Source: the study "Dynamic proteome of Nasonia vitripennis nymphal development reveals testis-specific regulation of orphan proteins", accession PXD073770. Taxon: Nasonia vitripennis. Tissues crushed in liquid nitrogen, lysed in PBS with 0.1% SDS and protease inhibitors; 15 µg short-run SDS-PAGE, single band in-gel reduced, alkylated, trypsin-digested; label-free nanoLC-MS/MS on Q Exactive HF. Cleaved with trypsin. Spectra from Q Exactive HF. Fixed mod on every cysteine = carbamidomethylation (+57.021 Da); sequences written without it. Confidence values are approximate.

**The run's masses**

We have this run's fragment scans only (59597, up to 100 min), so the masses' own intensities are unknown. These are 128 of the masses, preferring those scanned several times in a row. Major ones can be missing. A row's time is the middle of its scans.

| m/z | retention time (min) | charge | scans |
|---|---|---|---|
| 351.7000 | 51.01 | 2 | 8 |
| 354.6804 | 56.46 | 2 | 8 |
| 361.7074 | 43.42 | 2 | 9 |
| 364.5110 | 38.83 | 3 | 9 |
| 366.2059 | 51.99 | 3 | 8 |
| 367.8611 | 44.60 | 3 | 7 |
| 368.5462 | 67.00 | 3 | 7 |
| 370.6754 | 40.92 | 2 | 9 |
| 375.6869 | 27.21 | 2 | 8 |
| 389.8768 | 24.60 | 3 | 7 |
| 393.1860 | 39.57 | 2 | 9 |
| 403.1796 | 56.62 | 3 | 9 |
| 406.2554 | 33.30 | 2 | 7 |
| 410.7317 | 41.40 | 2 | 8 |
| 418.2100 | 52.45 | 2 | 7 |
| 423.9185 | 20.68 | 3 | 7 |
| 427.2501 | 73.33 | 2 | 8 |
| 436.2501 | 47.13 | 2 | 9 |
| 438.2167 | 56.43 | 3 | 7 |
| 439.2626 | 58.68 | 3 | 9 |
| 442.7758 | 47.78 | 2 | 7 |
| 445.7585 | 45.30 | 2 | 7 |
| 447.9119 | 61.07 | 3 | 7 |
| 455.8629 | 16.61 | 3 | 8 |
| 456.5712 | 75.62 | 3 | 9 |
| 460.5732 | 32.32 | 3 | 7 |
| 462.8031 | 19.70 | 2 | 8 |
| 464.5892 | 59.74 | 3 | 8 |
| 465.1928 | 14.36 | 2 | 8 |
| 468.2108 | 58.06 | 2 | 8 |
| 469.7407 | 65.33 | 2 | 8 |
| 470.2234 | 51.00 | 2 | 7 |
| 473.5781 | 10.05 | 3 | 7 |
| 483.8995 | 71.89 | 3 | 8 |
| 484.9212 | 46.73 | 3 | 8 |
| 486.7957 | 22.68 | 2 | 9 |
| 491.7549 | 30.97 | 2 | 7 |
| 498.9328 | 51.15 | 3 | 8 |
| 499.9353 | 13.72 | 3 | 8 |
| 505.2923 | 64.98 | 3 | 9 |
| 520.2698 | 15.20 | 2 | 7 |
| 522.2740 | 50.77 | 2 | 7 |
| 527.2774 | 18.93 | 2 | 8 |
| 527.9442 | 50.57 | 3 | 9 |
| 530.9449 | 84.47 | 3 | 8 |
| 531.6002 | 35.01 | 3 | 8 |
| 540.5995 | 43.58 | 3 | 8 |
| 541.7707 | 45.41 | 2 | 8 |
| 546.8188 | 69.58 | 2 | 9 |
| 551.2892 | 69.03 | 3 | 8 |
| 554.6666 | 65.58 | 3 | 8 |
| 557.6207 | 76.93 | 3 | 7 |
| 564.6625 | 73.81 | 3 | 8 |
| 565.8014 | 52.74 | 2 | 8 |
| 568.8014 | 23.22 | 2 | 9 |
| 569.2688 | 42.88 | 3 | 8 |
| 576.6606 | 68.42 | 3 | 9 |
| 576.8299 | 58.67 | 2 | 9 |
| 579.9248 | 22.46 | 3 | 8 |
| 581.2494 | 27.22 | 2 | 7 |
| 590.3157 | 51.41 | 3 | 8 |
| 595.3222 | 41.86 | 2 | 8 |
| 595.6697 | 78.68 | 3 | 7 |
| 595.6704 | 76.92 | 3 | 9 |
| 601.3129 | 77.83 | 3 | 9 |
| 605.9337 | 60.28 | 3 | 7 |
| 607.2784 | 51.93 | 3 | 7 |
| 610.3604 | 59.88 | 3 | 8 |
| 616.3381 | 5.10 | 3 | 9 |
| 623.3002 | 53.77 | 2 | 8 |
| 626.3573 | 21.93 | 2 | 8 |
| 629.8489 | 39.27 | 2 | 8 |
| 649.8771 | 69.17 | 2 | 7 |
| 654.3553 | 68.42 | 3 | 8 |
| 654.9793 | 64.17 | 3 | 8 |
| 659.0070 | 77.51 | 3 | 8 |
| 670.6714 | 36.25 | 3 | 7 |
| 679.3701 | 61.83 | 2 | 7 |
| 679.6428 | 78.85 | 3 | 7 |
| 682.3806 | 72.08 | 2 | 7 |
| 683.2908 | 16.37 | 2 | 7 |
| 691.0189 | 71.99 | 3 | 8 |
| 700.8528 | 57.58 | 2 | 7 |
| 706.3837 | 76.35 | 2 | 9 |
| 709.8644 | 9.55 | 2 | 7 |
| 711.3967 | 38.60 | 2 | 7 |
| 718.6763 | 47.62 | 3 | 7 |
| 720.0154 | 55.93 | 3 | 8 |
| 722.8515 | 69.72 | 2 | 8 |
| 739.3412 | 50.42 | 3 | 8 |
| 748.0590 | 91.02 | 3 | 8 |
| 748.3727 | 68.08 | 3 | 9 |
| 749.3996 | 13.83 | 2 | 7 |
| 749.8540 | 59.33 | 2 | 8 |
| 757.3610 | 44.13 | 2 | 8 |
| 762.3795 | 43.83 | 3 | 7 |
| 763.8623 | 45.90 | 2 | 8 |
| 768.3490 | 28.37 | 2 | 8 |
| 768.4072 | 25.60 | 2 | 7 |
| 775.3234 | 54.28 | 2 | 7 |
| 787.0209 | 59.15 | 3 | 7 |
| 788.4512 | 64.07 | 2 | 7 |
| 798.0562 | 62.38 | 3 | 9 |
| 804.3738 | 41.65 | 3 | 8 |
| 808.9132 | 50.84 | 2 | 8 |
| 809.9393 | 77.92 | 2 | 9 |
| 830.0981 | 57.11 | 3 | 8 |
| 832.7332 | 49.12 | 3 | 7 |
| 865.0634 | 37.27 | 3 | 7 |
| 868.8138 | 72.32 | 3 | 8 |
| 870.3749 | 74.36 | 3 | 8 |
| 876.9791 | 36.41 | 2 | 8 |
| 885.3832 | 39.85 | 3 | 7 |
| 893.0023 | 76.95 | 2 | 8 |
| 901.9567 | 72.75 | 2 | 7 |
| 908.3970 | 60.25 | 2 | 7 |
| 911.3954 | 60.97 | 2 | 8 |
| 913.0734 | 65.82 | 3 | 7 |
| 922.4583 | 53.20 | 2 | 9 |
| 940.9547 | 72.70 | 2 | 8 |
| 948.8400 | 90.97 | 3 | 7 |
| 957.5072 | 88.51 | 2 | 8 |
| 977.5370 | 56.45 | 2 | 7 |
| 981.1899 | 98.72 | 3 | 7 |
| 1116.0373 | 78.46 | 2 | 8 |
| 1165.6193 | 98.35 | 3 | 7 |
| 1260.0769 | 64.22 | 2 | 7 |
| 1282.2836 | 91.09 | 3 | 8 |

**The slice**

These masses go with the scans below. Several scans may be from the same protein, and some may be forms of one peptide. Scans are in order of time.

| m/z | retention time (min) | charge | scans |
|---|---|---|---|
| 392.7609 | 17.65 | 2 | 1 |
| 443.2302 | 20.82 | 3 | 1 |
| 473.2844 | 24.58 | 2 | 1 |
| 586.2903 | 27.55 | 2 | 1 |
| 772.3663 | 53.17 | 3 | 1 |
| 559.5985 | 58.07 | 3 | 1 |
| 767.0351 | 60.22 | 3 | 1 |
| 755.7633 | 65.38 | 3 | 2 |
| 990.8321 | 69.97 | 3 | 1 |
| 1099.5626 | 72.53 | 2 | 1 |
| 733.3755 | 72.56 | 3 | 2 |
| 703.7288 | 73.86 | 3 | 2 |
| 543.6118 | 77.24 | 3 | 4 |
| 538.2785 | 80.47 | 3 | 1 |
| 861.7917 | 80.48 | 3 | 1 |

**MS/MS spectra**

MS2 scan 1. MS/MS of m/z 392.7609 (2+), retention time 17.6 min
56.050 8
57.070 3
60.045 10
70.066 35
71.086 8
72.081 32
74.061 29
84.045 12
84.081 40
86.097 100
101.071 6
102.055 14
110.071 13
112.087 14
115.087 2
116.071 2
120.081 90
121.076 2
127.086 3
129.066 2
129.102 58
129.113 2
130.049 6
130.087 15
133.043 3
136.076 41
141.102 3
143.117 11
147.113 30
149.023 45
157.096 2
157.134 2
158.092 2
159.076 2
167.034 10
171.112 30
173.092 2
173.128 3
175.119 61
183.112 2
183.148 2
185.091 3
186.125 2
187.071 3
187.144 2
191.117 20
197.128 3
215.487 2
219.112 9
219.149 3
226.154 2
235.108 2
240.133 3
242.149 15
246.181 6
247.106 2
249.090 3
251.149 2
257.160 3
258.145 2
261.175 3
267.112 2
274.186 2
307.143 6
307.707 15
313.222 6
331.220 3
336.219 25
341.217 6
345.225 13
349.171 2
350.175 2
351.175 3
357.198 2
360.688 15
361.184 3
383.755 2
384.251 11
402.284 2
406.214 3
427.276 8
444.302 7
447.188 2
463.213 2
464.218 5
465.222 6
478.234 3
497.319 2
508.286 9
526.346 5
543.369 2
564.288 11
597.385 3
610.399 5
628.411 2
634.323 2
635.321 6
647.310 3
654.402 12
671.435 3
Candidate: LGAVIRR
Estimated confidence: 99%
Alternatives: none close
Explained peaks:
mz,ion
72.08,imm(V)
86.10,imm(L/I)
112.09,imm(R-NH3)
129.11,imm(R)
143.12,a2
158.09,y1-NH3
171.11,b2
175.12,y1
242.15,b3
307.71,y5^2+
313.22,a4
331.22,y2
336.22,y6^2+
341.22,b4
383.76,prec-H2O^2+
384.25,prec-NH3^2+
427.28,y3-NH3
444.30,y3
526.35,y4-NH3
543.37,y4
597.39,y5-NH3
610.40,b6
654.40,y6-NH3
671.44,y6

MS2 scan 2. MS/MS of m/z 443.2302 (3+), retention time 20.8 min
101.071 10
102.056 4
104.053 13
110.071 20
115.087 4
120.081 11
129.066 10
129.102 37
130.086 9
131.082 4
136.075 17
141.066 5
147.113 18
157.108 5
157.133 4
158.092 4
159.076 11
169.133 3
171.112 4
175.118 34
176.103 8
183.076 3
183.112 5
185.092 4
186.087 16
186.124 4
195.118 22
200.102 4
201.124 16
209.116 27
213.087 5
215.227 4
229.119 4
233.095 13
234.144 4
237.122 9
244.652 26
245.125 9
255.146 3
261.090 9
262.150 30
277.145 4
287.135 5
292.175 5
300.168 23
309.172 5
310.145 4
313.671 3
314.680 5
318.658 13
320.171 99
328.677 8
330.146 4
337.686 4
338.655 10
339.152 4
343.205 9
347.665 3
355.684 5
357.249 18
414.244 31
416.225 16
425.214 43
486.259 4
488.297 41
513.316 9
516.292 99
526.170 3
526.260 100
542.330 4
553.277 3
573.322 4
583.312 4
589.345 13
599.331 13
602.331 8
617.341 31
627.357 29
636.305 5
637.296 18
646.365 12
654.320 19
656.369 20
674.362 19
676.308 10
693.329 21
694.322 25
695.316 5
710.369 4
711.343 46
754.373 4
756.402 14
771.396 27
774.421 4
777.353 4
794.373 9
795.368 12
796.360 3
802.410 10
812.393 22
Candidate: RYPVTGQTYSR
Estimated confidence: 99%
Alternatives: none close
Explained peaks:
mz,ion
101.07,imm(Q)
131.08,int. TG-CO
136.08,imm(Y)
141.07,int. TG-H2O
157.11,y1-H2O
158.09,y1-NH3
159.08,int. TG
175.12,y1
183.11,int. VT-H2O
186.09,int. GQ
201.12,int. VT
209.12,b3^2+
245.13,y2-NH3
262.15,y2
287.14,int. TGQ
292.18,a2
300.17,b5-H2O^2+
309.17,b5^2+
318.66,y5-H2O^2+
320.17,b2
328.68,b6-H2O^2+
337.69,b6^2+
347.67,y6-NH3^2+
425.21,y3
488.30,a4
516.29,b4
526.26,y4
589.35,a5
599.33,b5-H2O
617.34,b5
636.31,y5-H2O
637.30,y5-NH3
646.37,a6
654.32,y5
674.36,b6
693.33,y6-H2O
694.32,y6-NH3
711.34,y6
794.37,y7-H2O
795.37,y7-NH3
812.39,y7

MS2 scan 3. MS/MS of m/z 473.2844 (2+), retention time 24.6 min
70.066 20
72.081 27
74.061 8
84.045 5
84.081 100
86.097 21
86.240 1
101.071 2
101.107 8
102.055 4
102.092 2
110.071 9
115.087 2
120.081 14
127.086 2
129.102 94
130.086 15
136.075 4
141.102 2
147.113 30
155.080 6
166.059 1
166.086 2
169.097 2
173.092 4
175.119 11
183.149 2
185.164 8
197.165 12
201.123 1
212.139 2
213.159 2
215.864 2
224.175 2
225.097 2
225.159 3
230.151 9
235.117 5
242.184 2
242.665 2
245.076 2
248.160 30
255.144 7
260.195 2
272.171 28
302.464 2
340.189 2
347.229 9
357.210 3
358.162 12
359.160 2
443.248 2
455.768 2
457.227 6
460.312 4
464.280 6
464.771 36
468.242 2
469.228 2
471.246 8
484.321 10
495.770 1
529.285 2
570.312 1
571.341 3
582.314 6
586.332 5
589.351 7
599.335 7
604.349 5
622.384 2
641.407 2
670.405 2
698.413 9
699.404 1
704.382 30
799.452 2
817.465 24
Candidate: KLDELVTK
Estimated confidence: 99%
Alternatives: none close
Explained peaks:
mz,ion
72.08,imm(V)
74.06,imm(T)
84.05,imm(E-H2O)
84.08,imm(K-NH3)
86.10,imm(L/I)
101.11,a1
102.06,imm(E)
129.10,y1-H2O
130.09,y1-NH3
147.11,y1
185.16,int. LV-CO
201.12,int. VT
213.16,int. LV
224.18,b2-H2O
225.16,b2-NH3
230.15,y2-H2O
235.12,b4-NH3^2+
242.18,b2
245.08,int. DE
248.16,y2
340.19,b3-NH3
347.23,y3
357.21,b3
358.16,int. LDE
443.25,int. ELVT
457.23,int. DELV
460.31,y4
464.28,prec-H2O^2+
464.77,prec-NH3^2+
468.24,b4-H2O
469.23,b4-NH3
471.25,int. LDEL
571.34,y5-H2O
582.31,b5-NH3
589.35,y5
599.34,b5
698.41,b6
704.38,y6
799.45,b7
817.47,y7

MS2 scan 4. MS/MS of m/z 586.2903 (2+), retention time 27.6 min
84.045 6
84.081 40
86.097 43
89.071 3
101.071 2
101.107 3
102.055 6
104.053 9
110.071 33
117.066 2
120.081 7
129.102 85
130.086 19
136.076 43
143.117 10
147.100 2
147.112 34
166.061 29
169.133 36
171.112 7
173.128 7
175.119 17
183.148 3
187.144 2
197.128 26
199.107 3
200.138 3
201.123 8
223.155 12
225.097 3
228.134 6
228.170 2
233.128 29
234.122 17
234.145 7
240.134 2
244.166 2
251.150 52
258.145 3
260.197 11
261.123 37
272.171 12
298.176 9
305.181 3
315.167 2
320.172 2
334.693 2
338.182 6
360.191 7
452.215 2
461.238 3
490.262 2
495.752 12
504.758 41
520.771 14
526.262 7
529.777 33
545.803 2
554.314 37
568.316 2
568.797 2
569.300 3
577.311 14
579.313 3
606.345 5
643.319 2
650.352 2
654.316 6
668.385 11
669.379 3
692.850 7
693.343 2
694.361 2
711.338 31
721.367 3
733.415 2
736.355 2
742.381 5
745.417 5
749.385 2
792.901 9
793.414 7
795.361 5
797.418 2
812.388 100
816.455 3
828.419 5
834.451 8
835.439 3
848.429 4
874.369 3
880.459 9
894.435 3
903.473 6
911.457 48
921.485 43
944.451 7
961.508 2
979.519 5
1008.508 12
Against scan 2, the neutral mass is about 156.10 Da lighter. Shared peaks include scan 2's y1, y4, y5, y6 and y7. Shifted by that mass: scan 2's b4 to 360.19 (b3 here), b5 to 461.24 (b4 here).
Candidate: YPVTGQTYSR
Estimated confidence: 98%
Alternatives: none close
Explained peaks:
mz,ion
84.05,imm(Q-NH3)
101.07,imm(Q)
136.08,imm(Y)
175.12,y1
233.13,a2
240.13,int. VTG-H2O
258.15,int. VTG
261.12,b2
298.18,int. PVT
360.19,b3
461.24,b4
495.75,y9-H2O^2+
504.76,y9^2+
526.26,y4
654.32,y5
711.34,y6
795.36,y7-NH3
812.39,y7
894.44,y8-NH3
911.46,y8
1008.51,y9
Likely also present: IHSLDSTLASK [z=2] - y1 147.11, y2 234.15, b2 251.15, y3 305.18, b3 338.18, y6 606.35, y7 721.37, y8 834.45, y9 921.49

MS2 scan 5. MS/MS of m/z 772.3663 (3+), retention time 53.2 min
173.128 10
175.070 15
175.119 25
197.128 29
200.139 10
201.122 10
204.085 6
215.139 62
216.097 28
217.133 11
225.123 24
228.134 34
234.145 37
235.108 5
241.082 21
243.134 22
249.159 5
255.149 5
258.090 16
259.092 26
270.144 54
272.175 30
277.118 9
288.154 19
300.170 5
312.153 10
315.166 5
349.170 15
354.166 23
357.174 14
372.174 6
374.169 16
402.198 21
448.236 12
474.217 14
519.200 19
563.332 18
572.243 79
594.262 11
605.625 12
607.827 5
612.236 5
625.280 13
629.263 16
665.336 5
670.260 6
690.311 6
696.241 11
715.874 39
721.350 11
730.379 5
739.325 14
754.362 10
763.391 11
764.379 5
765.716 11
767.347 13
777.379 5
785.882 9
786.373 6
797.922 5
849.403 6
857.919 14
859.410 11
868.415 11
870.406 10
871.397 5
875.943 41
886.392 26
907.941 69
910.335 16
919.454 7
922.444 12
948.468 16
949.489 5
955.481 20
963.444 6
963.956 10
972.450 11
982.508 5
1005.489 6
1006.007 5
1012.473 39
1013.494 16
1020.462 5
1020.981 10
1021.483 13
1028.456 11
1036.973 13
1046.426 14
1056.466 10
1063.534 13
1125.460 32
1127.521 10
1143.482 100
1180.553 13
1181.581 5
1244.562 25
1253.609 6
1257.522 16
Candidate: EIEEPFESTQIGSSAM(ox)PYKR
Estimated confidence: 99%
Alternatives: none close
Explained peaks:
mz,ion
175.12,y1
215.14,a2
225.12,b2-H2O
243.13,b2
354.17,b3-H2O
372.17,b3
374.17,int. EPF
563.33,y4
721.35,y13^2+
764.38,y6-NH3
777.38,y14-NH3^2+
785.88,y14^2+
859.41,y15^2+
868.42,y7
875.94,y16-CH4SO^2+
907.94,y16^2+
955.48,y8
963.44,y17-H2O^2+
963.96,y17-NH3^2+
972.45,y17^2+
1012.47,y9
1028.46,y18-NH3^2+
1036.97,y18^2+
1253.61,y11

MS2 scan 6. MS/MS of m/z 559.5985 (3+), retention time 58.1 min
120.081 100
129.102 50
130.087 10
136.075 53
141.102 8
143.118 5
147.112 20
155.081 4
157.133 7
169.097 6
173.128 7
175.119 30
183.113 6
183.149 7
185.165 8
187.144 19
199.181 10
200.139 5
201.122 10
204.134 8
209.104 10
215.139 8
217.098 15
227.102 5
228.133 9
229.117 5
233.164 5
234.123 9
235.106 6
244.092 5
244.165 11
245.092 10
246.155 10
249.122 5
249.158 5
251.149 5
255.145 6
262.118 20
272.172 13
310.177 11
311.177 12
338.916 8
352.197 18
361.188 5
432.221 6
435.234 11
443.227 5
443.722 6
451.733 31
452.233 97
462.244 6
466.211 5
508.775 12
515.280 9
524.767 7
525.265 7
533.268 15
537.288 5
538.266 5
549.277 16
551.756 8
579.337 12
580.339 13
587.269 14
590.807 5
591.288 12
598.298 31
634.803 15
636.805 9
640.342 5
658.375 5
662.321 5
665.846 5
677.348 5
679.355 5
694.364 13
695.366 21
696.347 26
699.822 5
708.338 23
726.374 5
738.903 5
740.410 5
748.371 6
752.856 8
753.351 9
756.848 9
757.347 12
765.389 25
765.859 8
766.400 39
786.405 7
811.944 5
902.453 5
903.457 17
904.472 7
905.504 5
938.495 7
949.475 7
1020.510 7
Candidate: FNFSDQNKFSTWR
Estimated confidence: 99%
Alternatives: none close
Explained peaks:
mz,ion
120.08,imm(F)
175.12,y1
234.12,a2
245.09,b2-NH3
262.12,b2
462.24,y3
524.77,y8-H2O^2+
525.27,y8-NH3^2+
549.28,y4
591.29,y9^2+
634.80,y10^2+
696.35,y5
699.82,y11-NH3^2+
708.34,y11^2+
756.85,y12-NH3^2+
757.35,y12-NH3^2+ 13C

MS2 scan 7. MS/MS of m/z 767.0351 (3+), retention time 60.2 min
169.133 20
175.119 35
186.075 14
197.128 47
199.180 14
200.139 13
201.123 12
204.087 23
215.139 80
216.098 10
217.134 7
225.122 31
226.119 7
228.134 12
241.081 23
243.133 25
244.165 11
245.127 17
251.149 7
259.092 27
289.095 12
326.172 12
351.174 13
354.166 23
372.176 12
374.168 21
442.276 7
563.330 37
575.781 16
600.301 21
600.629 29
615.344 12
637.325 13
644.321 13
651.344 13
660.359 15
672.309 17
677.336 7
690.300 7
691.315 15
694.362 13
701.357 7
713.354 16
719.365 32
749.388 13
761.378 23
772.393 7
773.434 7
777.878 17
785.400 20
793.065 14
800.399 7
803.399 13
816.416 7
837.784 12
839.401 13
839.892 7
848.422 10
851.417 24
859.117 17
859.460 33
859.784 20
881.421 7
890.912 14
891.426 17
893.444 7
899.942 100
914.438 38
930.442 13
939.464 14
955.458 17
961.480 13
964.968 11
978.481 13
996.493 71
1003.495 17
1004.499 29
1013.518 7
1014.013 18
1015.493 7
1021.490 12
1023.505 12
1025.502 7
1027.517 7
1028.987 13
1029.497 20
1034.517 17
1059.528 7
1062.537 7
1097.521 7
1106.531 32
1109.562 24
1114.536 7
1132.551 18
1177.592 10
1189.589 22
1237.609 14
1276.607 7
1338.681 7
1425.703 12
Relative to scan 5, the neutral mass is about 15.99 Da lighter. Shared peaks include that scan's b2, b3, y1 and y4. Moved by the same mass, divided by the ion's charge: that scan's y9 to 996.49, y13^2+ to 713.35, y14^2+ to 777.88, y15^2+ to 851.42, y16^2+ to 899.94.
Candidate: EIEEPFESTQIGSSAMPYKR
Estimated confidence: 99%
Alternatives: none close
Explained peaks:
mz,ion
175.12,y1
215.14,a2
225.12,b2-H2O
243.13,b2
354.17,b3-H2O
372.18,b3
374.17,int. EPF
563.33,y4
677.34,y5-NH3
694.36,y5
713.35,y13^2+
777.88,y14^2+
851.42,y15^2+
891.43,y16-NH3^2+
899.94,y16^2+
939.46,y8
955.46,y17-H2O^2+
978.48,y9-H2O
996.49,y9
1028.99,y18^2+
1029.50,y18^2+ 13C
1109.56,y10
1338.68,y12
1425.70,y13
Likely also present: GCALQCAMLSPAVR [z=2] - b3 289.10, y4 442.28, y7 773.43, y9 1004.50, y10 1132.55

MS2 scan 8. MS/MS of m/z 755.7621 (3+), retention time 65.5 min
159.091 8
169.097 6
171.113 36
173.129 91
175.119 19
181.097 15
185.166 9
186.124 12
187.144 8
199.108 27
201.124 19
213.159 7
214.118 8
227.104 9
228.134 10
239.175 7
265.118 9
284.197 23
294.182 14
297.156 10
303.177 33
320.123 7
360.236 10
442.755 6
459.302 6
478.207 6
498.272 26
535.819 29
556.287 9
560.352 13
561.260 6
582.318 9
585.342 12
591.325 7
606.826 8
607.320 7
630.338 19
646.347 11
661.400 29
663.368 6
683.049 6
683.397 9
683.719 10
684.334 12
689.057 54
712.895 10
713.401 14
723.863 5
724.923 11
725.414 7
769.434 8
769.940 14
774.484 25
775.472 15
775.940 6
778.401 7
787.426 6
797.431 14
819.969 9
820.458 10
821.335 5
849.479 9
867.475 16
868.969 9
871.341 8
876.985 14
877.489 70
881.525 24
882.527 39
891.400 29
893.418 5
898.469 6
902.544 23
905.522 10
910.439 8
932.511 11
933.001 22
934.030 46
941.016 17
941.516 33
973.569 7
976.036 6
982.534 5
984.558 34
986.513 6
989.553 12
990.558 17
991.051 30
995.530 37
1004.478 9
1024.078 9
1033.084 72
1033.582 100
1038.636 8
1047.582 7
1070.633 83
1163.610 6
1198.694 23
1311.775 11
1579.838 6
Candidate: SIPTLGFTHLQPAQLTTVGKR
Estimated confidence: 99%
Alternatives: none close
Explained peaks:
mz,ion
173.13,a2
175.12,y1
201.12,b2
297.16,int. QPA
360.24,y3
459.30,y4
535.82,y10^2+
560.35,y5
661.40,y6
689.06,y19^3+
724.92,y13^2+
774.48,y7
868.97,y16-NH3^2+
877.49,y16^2+
902.54,y8
934.03,y17^2+
976.04,y18-NH3^2+
984.56,y18^2+
1024.08,y19-H2O^2+
1033.08,y19^2+
1033.58,y19^2+ 13C
1070.63,y10
1198.69,y11
1311.78,y12

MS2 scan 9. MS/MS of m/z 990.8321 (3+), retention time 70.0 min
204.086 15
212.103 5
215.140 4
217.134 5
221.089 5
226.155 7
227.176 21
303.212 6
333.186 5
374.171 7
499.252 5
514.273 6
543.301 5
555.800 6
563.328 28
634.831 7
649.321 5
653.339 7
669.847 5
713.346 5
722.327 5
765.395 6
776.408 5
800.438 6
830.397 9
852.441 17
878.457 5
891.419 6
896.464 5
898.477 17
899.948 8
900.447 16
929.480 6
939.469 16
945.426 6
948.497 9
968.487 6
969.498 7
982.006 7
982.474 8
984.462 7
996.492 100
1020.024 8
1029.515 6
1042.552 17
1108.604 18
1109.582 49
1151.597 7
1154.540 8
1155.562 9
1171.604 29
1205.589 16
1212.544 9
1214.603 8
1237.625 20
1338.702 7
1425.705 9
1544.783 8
Candidate: ILANMKEIEEPFESTQIGSSAMPYKR as its M+1 isotope
Estimated confidence: 99%
Alternatives: none close
Explained peaks:
mz,ion
227.18,b2
303.21,y2
374.17,int. EPF
543.30,b5
563.33,y4
634.83,b11^2+
669.85,y12^2+
765.40,y6
800.44,b7
852.44,y7
891.42,y16-NH3^2+
899.95,y16^2+
900.45,y16^2+ 13C
939.47,y8
996.49,y9
1042.55,b9
1109.58,y10
1171.60,b10
1205.59,y21-NH3^2+
1237.63,y11
1338.70,y12
1425.71,y13
1544.78,b13

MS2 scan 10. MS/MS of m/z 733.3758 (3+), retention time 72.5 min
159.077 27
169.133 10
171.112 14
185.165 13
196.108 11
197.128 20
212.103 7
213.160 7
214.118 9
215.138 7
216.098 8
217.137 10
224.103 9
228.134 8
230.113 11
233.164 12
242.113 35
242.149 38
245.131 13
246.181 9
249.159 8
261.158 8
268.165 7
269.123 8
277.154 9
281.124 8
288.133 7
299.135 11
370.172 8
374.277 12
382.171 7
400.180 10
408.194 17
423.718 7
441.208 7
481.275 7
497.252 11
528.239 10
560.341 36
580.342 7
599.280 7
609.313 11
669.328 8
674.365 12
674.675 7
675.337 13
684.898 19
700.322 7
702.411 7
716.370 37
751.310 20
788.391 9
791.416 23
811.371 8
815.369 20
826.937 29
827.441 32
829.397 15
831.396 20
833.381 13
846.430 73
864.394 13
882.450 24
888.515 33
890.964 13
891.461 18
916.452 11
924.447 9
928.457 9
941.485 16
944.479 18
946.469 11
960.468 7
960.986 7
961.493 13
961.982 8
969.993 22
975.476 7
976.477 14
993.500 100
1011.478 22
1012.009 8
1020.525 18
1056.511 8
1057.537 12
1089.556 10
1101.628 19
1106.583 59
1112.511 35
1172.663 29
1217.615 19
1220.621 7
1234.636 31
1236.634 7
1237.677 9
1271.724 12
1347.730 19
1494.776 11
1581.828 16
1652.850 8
Candidate: GTTGTQASFLQLFNGDGEKVK
Estimated confidence: 99%
Alternatives: none close
Explained peaks:
mz,ion
159.08,b2
212.10,int. TQ-H2O
230.11,int. TQ
233.16,int. FL-CO
242.11,b3-H2O
242.15,int. LQ
246.18,y2
261.16,int. FL
299.14,b4-H2O
374.28,y3
400.18,b5-H2O
423.72,y8^2+
497.25,y9^2+
528.24,b6-H2O
560.34,y5
599.28,b7-H2O
609.31,y11-NH3^2+
674.37,y12^2+
791.42,y14^2+
826.94,y15^2+
827.44,y15^2+ 13C
829.40,y8-NH3
833.38,b9-H2O
846.43,y8
882.45,y16-NH3^2+
890.96,y16^2+
891.46,y16^2+ 13C
941.49,y17^2+
946.47,b10-H2O
960.99,y18-H2O^2+
961.49,y18-NH3^2+
969.99,y18^2+
975.48,y9-H2O
976.48,y9-NH3
993.50,y9
1012.01,y19-NH3^2+
1020.53,y19^2+
1089.56,y10-NH3
1106.58,y10
1217.62,y11-NH3
1234.64,y11
1347.73,y12
1494.78,y13
1581.83,y14
1652.85,y15

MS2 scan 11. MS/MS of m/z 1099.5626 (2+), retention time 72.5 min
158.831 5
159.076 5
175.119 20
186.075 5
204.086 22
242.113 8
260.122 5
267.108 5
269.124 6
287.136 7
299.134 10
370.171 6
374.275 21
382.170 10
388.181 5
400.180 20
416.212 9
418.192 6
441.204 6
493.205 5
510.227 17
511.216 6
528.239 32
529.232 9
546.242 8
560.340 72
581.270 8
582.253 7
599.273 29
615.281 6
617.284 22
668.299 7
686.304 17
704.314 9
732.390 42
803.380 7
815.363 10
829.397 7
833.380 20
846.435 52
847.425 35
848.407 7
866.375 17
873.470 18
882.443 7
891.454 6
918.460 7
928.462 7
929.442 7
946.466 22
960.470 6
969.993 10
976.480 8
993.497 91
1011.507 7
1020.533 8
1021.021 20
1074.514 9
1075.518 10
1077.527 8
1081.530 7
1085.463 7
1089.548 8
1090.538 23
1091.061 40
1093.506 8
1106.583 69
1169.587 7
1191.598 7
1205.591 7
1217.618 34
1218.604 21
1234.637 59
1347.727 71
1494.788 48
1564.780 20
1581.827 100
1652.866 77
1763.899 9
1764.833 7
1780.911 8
The same neutral mass as scan 10, in a different charge state and at about the same time. Shared peaks include scan 10's y10, y11, y12, y13, y14, y15, y18^2+ and y19^2+.
Candidate: GTTGTQASFLQLFNGDGEKVK
Estimated confidence: 99%
Alternatives: none close
Explained peaks:
mz,ion
159.08,b2
242.11,b3-H2O
260.12,b3
269.12,int. GTQ-H2O
287.14,int. GTQ
299.13,b4-H2O
374.28,y3
388.18,int. TGTQ
400.18,b5-H2O
418.19,b5
528.24,b6-H2O
529.23,b6-NH3
546.24,b6
560.34,y5
599.27,b7-H2O
617.28,b7
686.30,b8-H2O
704.31,b8
732.39,y7
829.40,y8-NH3
833.38,b9-H2O
846.44,y8
882.44,y16-NH3^2+
946.47,b10-H2O
969.99,y18^2+
976.48,y9-NH3
993.50,y9
1011.51,y19-H2O^2+
1020.53,y19^2+
1074.51,b11-H2O
1075.52,b11-NH3
1089.55,y10-NH3
1090.54,prec-H2O^2+
1091.06,prec-NH3^2+
1106.58,y10
1217.62,y11-NH3
1234.64,y11
1347.73,y12
1494.79,y13
1564.78,y14-NH3
1581.83,y14
1652.87,y15
1763.90,y16-NH3
1780.91,y16

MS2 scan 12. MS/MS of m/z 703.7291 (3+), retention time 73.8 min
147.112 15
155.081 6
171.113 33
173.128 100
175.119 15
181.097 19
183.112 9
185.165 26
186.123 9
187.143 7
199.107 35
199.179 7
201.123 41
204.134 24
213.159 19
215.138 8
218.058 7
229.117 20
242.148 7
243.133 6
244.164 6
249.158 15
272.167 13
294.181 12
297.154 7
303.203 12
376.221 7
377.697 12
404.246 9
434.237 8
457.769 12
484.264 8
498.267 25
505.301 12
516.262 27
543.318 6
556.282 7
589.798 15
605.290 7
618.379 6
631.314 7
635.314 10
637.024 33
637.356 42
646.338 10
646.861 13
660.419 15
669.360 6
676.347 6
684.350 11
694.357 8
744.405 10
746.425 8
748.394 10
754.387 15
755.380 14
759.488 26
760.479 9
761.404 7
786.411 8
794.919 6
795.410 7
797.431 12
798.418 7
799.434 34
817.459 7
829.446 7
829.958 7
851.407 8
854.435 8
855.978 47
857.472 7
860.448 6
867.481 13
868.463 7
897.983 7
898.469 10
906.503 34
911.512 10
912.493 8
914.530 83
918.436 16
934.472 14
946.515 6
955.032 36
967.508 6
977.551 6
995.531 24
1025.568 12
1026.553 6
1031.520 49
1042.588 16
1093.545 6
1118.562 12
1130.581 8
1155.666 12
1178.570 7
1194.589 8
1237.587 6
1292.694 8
Relative to scan 8, this peptide measures about 156.10 Da lighter. The peaks in common include scan 8's b2. Shifted by that mass: that scan's y3 to 204.13 (y2 here), y4 to 303.20 (y3 here), y5 to 404.25 (y4 here), y6 to 505.30 (y5 here), y7 to 618.38 (y6 here).
Candidate: SIPTLGFTHLQPAQLTTVGK
Estimated confidence: 99%
Alternatives: none close
Explained peaks:
mz,ion
147.11,y1
173.13,a2
183.11,b2-H2O
186.12,y2-H2O
201.12,b2
204.13,y2
297.15,int. QPA
303.20,y3
404.25,y4
457.77,y9^2+
505.30,y5
618.38,y6
637.02,y18^3+
637.36,y18^3+ 13C
646.86,b12^2+
799.43,y15^2+
855.98,y16^2+
897.98,y17-NH3^2+
906.50,y17^2+
914.53,y9
946.52,y18-NH3^2+
955.03,y18^2+
1025.57,y10-NH3
1042.59,y10
1155.67,y11
1292.69,b12

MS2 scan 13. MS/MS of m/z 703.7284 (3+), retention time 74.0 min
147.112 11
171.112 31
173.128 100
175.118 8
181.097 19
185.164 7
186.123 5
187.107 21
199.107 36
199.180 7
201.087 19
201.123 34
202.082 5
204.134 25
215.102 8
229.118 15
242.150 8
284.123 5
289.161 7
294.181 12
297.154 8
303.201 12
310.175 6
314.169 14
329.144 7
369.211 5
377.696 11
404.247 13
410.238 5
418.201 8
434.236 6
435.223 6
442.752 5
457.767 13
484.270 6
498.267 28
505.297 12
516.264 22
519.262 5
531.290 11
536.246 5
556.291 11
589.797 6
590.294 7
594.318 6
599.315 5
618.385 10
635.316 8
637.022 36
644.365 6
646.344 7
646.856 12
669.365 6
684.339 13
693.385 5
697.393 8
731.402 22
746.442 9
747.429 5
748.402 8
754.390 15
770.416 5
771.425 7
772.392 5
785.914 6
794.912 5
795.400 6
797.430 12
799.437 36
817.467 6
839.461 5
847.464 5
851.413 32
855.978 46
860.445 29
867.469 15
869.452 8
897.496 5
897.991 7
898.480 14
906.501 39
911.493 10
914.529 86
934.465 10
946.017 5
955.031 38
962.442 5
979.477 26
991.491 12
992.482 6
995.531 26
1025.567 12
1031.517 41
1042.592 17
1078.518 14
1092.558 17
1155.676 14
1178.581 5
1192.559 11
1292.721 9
Same precursor as scan 12 and at about the same time. Recurring here: that scan's y9^2+, y10, y11, y15^2+, y16^2+, y17^2+, y18^2+ and y18^3+.
Candidate: SIPTLGFTHLQPAQLTTVGK
Estimated confidence: 99%
Alternatives: none close
Explained peaks:
mz,ion
147.11,y1
171.11,int. LG
173.13,a2
181.10,int. PT-H2O
186.12,y2-H2O
187.11,y2-NH3
199.11,int. PT
201.12,b2
204.13,y2
242.15,int. LQ
297.15,int. QPA
303.20,y3
369.21,int. PTLG
404.25,y4
410.24,int. LQPA
457.77,y9^2+
505.30,y5
618.39,y6
637.02,y18^3+
646.86,b12^2+
697.39,y13^2+
746.44,y7
799.44,y15^2+
817.47,y8
847.46,y16-NH3^2+
855.98,y16^2+
897.50,y9-NH3
897.99,y17-NH3^2+
906.50,y17^2+
914.53,y9
946.02,y18-H2O^2+
955.03,y18^2+
1025.57,y10-NH3
1042.59,y10
1155.68,y11

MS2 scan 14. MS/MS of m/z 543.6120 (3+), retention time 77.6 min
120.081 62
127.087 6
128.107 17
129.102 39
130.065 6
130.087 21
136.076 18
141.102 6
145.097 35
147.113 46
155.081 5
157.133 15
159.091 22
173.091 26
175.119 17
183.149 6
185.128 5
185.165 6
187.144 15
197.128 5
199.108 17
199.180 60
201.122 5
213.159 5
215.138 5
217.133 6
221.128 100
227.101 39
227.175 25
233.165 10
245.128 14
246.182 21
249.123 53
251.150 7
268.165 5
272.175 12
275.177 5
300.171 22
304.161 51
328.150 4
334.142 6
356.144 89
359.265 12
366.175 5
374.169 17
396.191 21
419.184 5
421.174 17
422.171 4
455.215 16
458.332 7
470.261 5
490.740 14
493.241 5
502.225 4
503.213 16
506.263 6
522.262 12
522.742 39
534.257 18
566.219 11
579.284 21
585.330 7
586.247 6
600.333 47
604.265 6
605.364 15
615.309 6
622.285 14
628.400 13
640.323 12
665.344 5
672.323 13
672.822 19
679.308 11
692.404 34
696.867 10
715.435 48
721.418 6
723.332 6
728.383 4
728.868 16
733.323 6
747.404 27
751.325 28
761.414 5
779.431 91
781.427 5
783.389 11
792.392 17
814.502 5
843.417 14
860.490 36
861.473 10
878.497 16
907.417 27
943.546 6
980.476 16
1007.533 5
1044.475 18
Candidate: no confident match

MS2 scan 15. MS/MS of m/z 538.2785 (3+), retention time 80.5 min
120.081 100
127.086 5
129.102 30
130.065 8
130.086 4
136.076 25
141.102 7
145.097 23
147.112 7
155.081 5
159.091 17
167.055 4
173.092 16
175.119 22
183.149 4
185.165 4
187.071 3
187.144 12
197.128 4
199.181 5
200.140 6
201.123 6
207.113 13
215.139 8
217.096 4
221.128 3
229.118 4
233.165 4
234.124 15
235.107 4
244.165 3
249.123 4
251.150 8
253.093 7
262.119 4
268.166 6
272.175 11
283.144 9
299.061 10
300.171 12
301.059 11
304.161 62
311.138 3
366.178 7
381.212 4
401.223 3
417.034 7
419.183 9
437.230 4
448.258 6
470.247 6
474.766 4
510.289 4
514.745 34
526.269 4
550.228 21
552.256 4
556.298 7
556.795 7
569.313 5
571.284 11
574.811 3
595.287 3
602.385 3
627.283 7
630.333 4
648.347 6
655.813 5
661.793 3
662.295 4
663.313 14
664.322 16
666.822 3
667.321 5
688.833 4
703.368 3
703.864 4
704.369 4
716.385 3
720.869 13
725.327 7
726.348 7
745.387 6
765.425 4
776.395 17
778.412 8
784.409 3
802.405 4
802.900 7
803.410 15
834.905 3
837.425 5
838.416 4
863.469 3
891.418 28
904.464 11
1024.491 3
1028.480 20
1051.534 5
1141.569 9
Candidate: ATLWLHDLLMDER
Estimated confidence: 99%
Alternatives: none close
Explained peaks:
mz,ion
145.10,a2
155.08,b2-H2O
159.09,imm(W)
173.09,b2
175.12,y1
268.17,b3-H2O
304.16,y2
366.18,int. LHD
419.18,y3
437.23,int. WLH
514.75,y8^2+
550.23,y4
552.26,int. WLHD
571.28,y9^2+
655.81,y10-NH3^2+
663.31,y5
664.32,y10^2+
720.87,y11^2+
776.40,y6
837.43,b7
891.42,y7
1028.48,y8
1141.57,y9

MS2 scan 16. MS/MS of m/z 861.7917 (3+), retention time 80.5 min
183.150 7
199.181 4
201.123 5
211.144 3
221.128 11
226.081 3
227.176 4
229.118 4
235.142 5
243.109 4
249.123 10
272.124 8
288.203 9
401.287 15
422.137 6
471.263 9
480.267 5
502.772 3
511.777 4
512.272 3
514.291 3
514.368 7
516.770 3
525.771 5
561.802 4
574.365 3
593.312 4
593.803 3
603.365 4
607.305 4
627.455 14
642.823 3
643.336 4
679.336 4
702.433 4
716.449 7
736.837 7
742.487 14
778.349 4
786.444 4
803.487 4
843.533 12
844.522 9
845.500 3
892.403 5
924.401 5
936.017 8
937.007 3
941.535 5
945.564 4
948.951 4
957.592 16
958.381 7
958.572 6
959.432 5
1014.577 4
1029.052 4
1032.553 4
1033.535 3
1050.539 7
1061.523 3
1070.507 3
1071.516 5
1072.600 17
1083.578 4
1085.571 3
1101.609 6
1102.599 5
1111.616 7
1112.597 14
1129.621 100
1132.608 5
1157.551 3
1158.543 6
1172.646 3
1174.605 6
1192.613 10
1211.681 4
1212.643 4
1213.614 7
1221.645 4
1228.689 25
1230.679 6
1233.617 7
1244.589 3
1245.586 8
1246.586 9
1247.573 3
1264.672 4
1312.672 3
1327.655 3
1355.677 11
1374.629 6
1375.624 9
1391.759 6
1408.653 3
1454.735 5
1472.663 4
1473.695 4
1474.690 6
Candidate: AAPIIHLGATSCYVGDNTDLIILR
Estimated confidence: 99%
Alternatives: none close
Explained peaks:
mz,ion
183.15,int. PI-CO
199.18,int. II-CO
201.12,int. DL-CO
211.14,int. PI
227.18,int. II
229.12,int. DL
272.12,int. VGD
288.20,y2
401.29,y3
514.37,y4
603.37,b6
627.46,y5
716.45,b7
742.49,y6
843.53,y7
945.56,b10
1014.58,b11-H2O
1050.54,y19-H2O^2+
1072.60,y9
1111.62,y10-H2O
1112.60,y10-NH3
1129.62,y10
1174.61,b12-H2O
1192.61,b12
1211.68,y11-NH3
1212.64,y22-NH3^2+
1228.69,y11
1355.68,b13
1391.76,y12
1454.74,b14

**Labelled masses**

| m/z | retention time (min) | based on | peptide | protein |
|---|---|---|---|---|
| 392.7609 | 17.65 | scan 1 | LGAVIRR | Adenylosuccinate lyase (A0A7M7LMV5) |
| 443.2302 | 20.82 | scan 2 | RYPVTGQTYSR | Adenylosuccinate lyase (A0A7M7LMV5) |
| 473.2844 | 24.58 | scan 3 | KLDELVTK | Adenylosuccinate lyase (A0A7M7LMV5) |
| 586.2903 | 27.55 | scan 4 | YPVTGQTYSR | Adenylosuccinate lyase (A0A7M7LMV5) |
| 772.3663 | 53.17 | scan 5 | EIEEPFESTQIGSSAM(ox)PYKR | Adenylosuccinate lyase (A0A7M7LMV5) |
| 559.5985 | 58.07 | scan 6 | FNFSDQNKFSTWR | Adenylosuccinate lyase (A0A7M7LMV5) |
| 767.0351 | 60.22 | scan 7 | EIEEPFESTQIGSSAMPYKR | Adenylosuccinate lyase (A0A7M7LMV5) |
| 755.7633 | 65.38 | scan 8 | SIPTLGFTHLQPAQLTTVGKR | Adenylosuccinate lyase (A0A7M7LMV5) |
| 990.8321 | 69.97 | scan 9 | ILANMKEIEEPFESTQIGSSAMPYKR as its M+1 isotope | Adenylosuccinate lyase (A0A7M7LMV5) |
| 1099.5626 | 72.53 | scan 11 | GTTGTQASFLQLFNGDGEKVK | Adenylosuccinate lyase (A0A7M7LMV5) |
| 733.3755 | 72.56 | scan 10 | GTTGTQASFLQLFNGDGEKVK | Adenylosuccinate lyase (A0A7M7LMV5) |
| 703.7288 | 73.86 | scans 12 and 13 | SIPTLGFTHLQPAQLTTVGK | Adenylosuccinate lyase (A0A7M7LMV5) |
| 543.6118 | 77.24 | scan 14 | unknown | - |
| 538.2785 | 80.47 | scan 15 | ATLWLHDLLMDER | Adenylosuccinate lyase (A0A7M7LMV5) |
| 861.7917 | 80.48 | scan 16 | AAPIIHLGATSCYVGDNTDLIILR | Adenylosuccinate lyase (A0A7M7LMV5) |

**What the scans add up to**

- Scans 1, 2, 3, 4, 5, 6, 7, 8, 9, 10, 11, 12, 13, 15 and 16: 12 peptides of Adenylosuccinate lyase (100124133, A0A7M7LMV5). These scans cover residues 25-37, 99-122, 132-138, 148-181, 197-225, 232-242 and 268-293 of its 481 residues.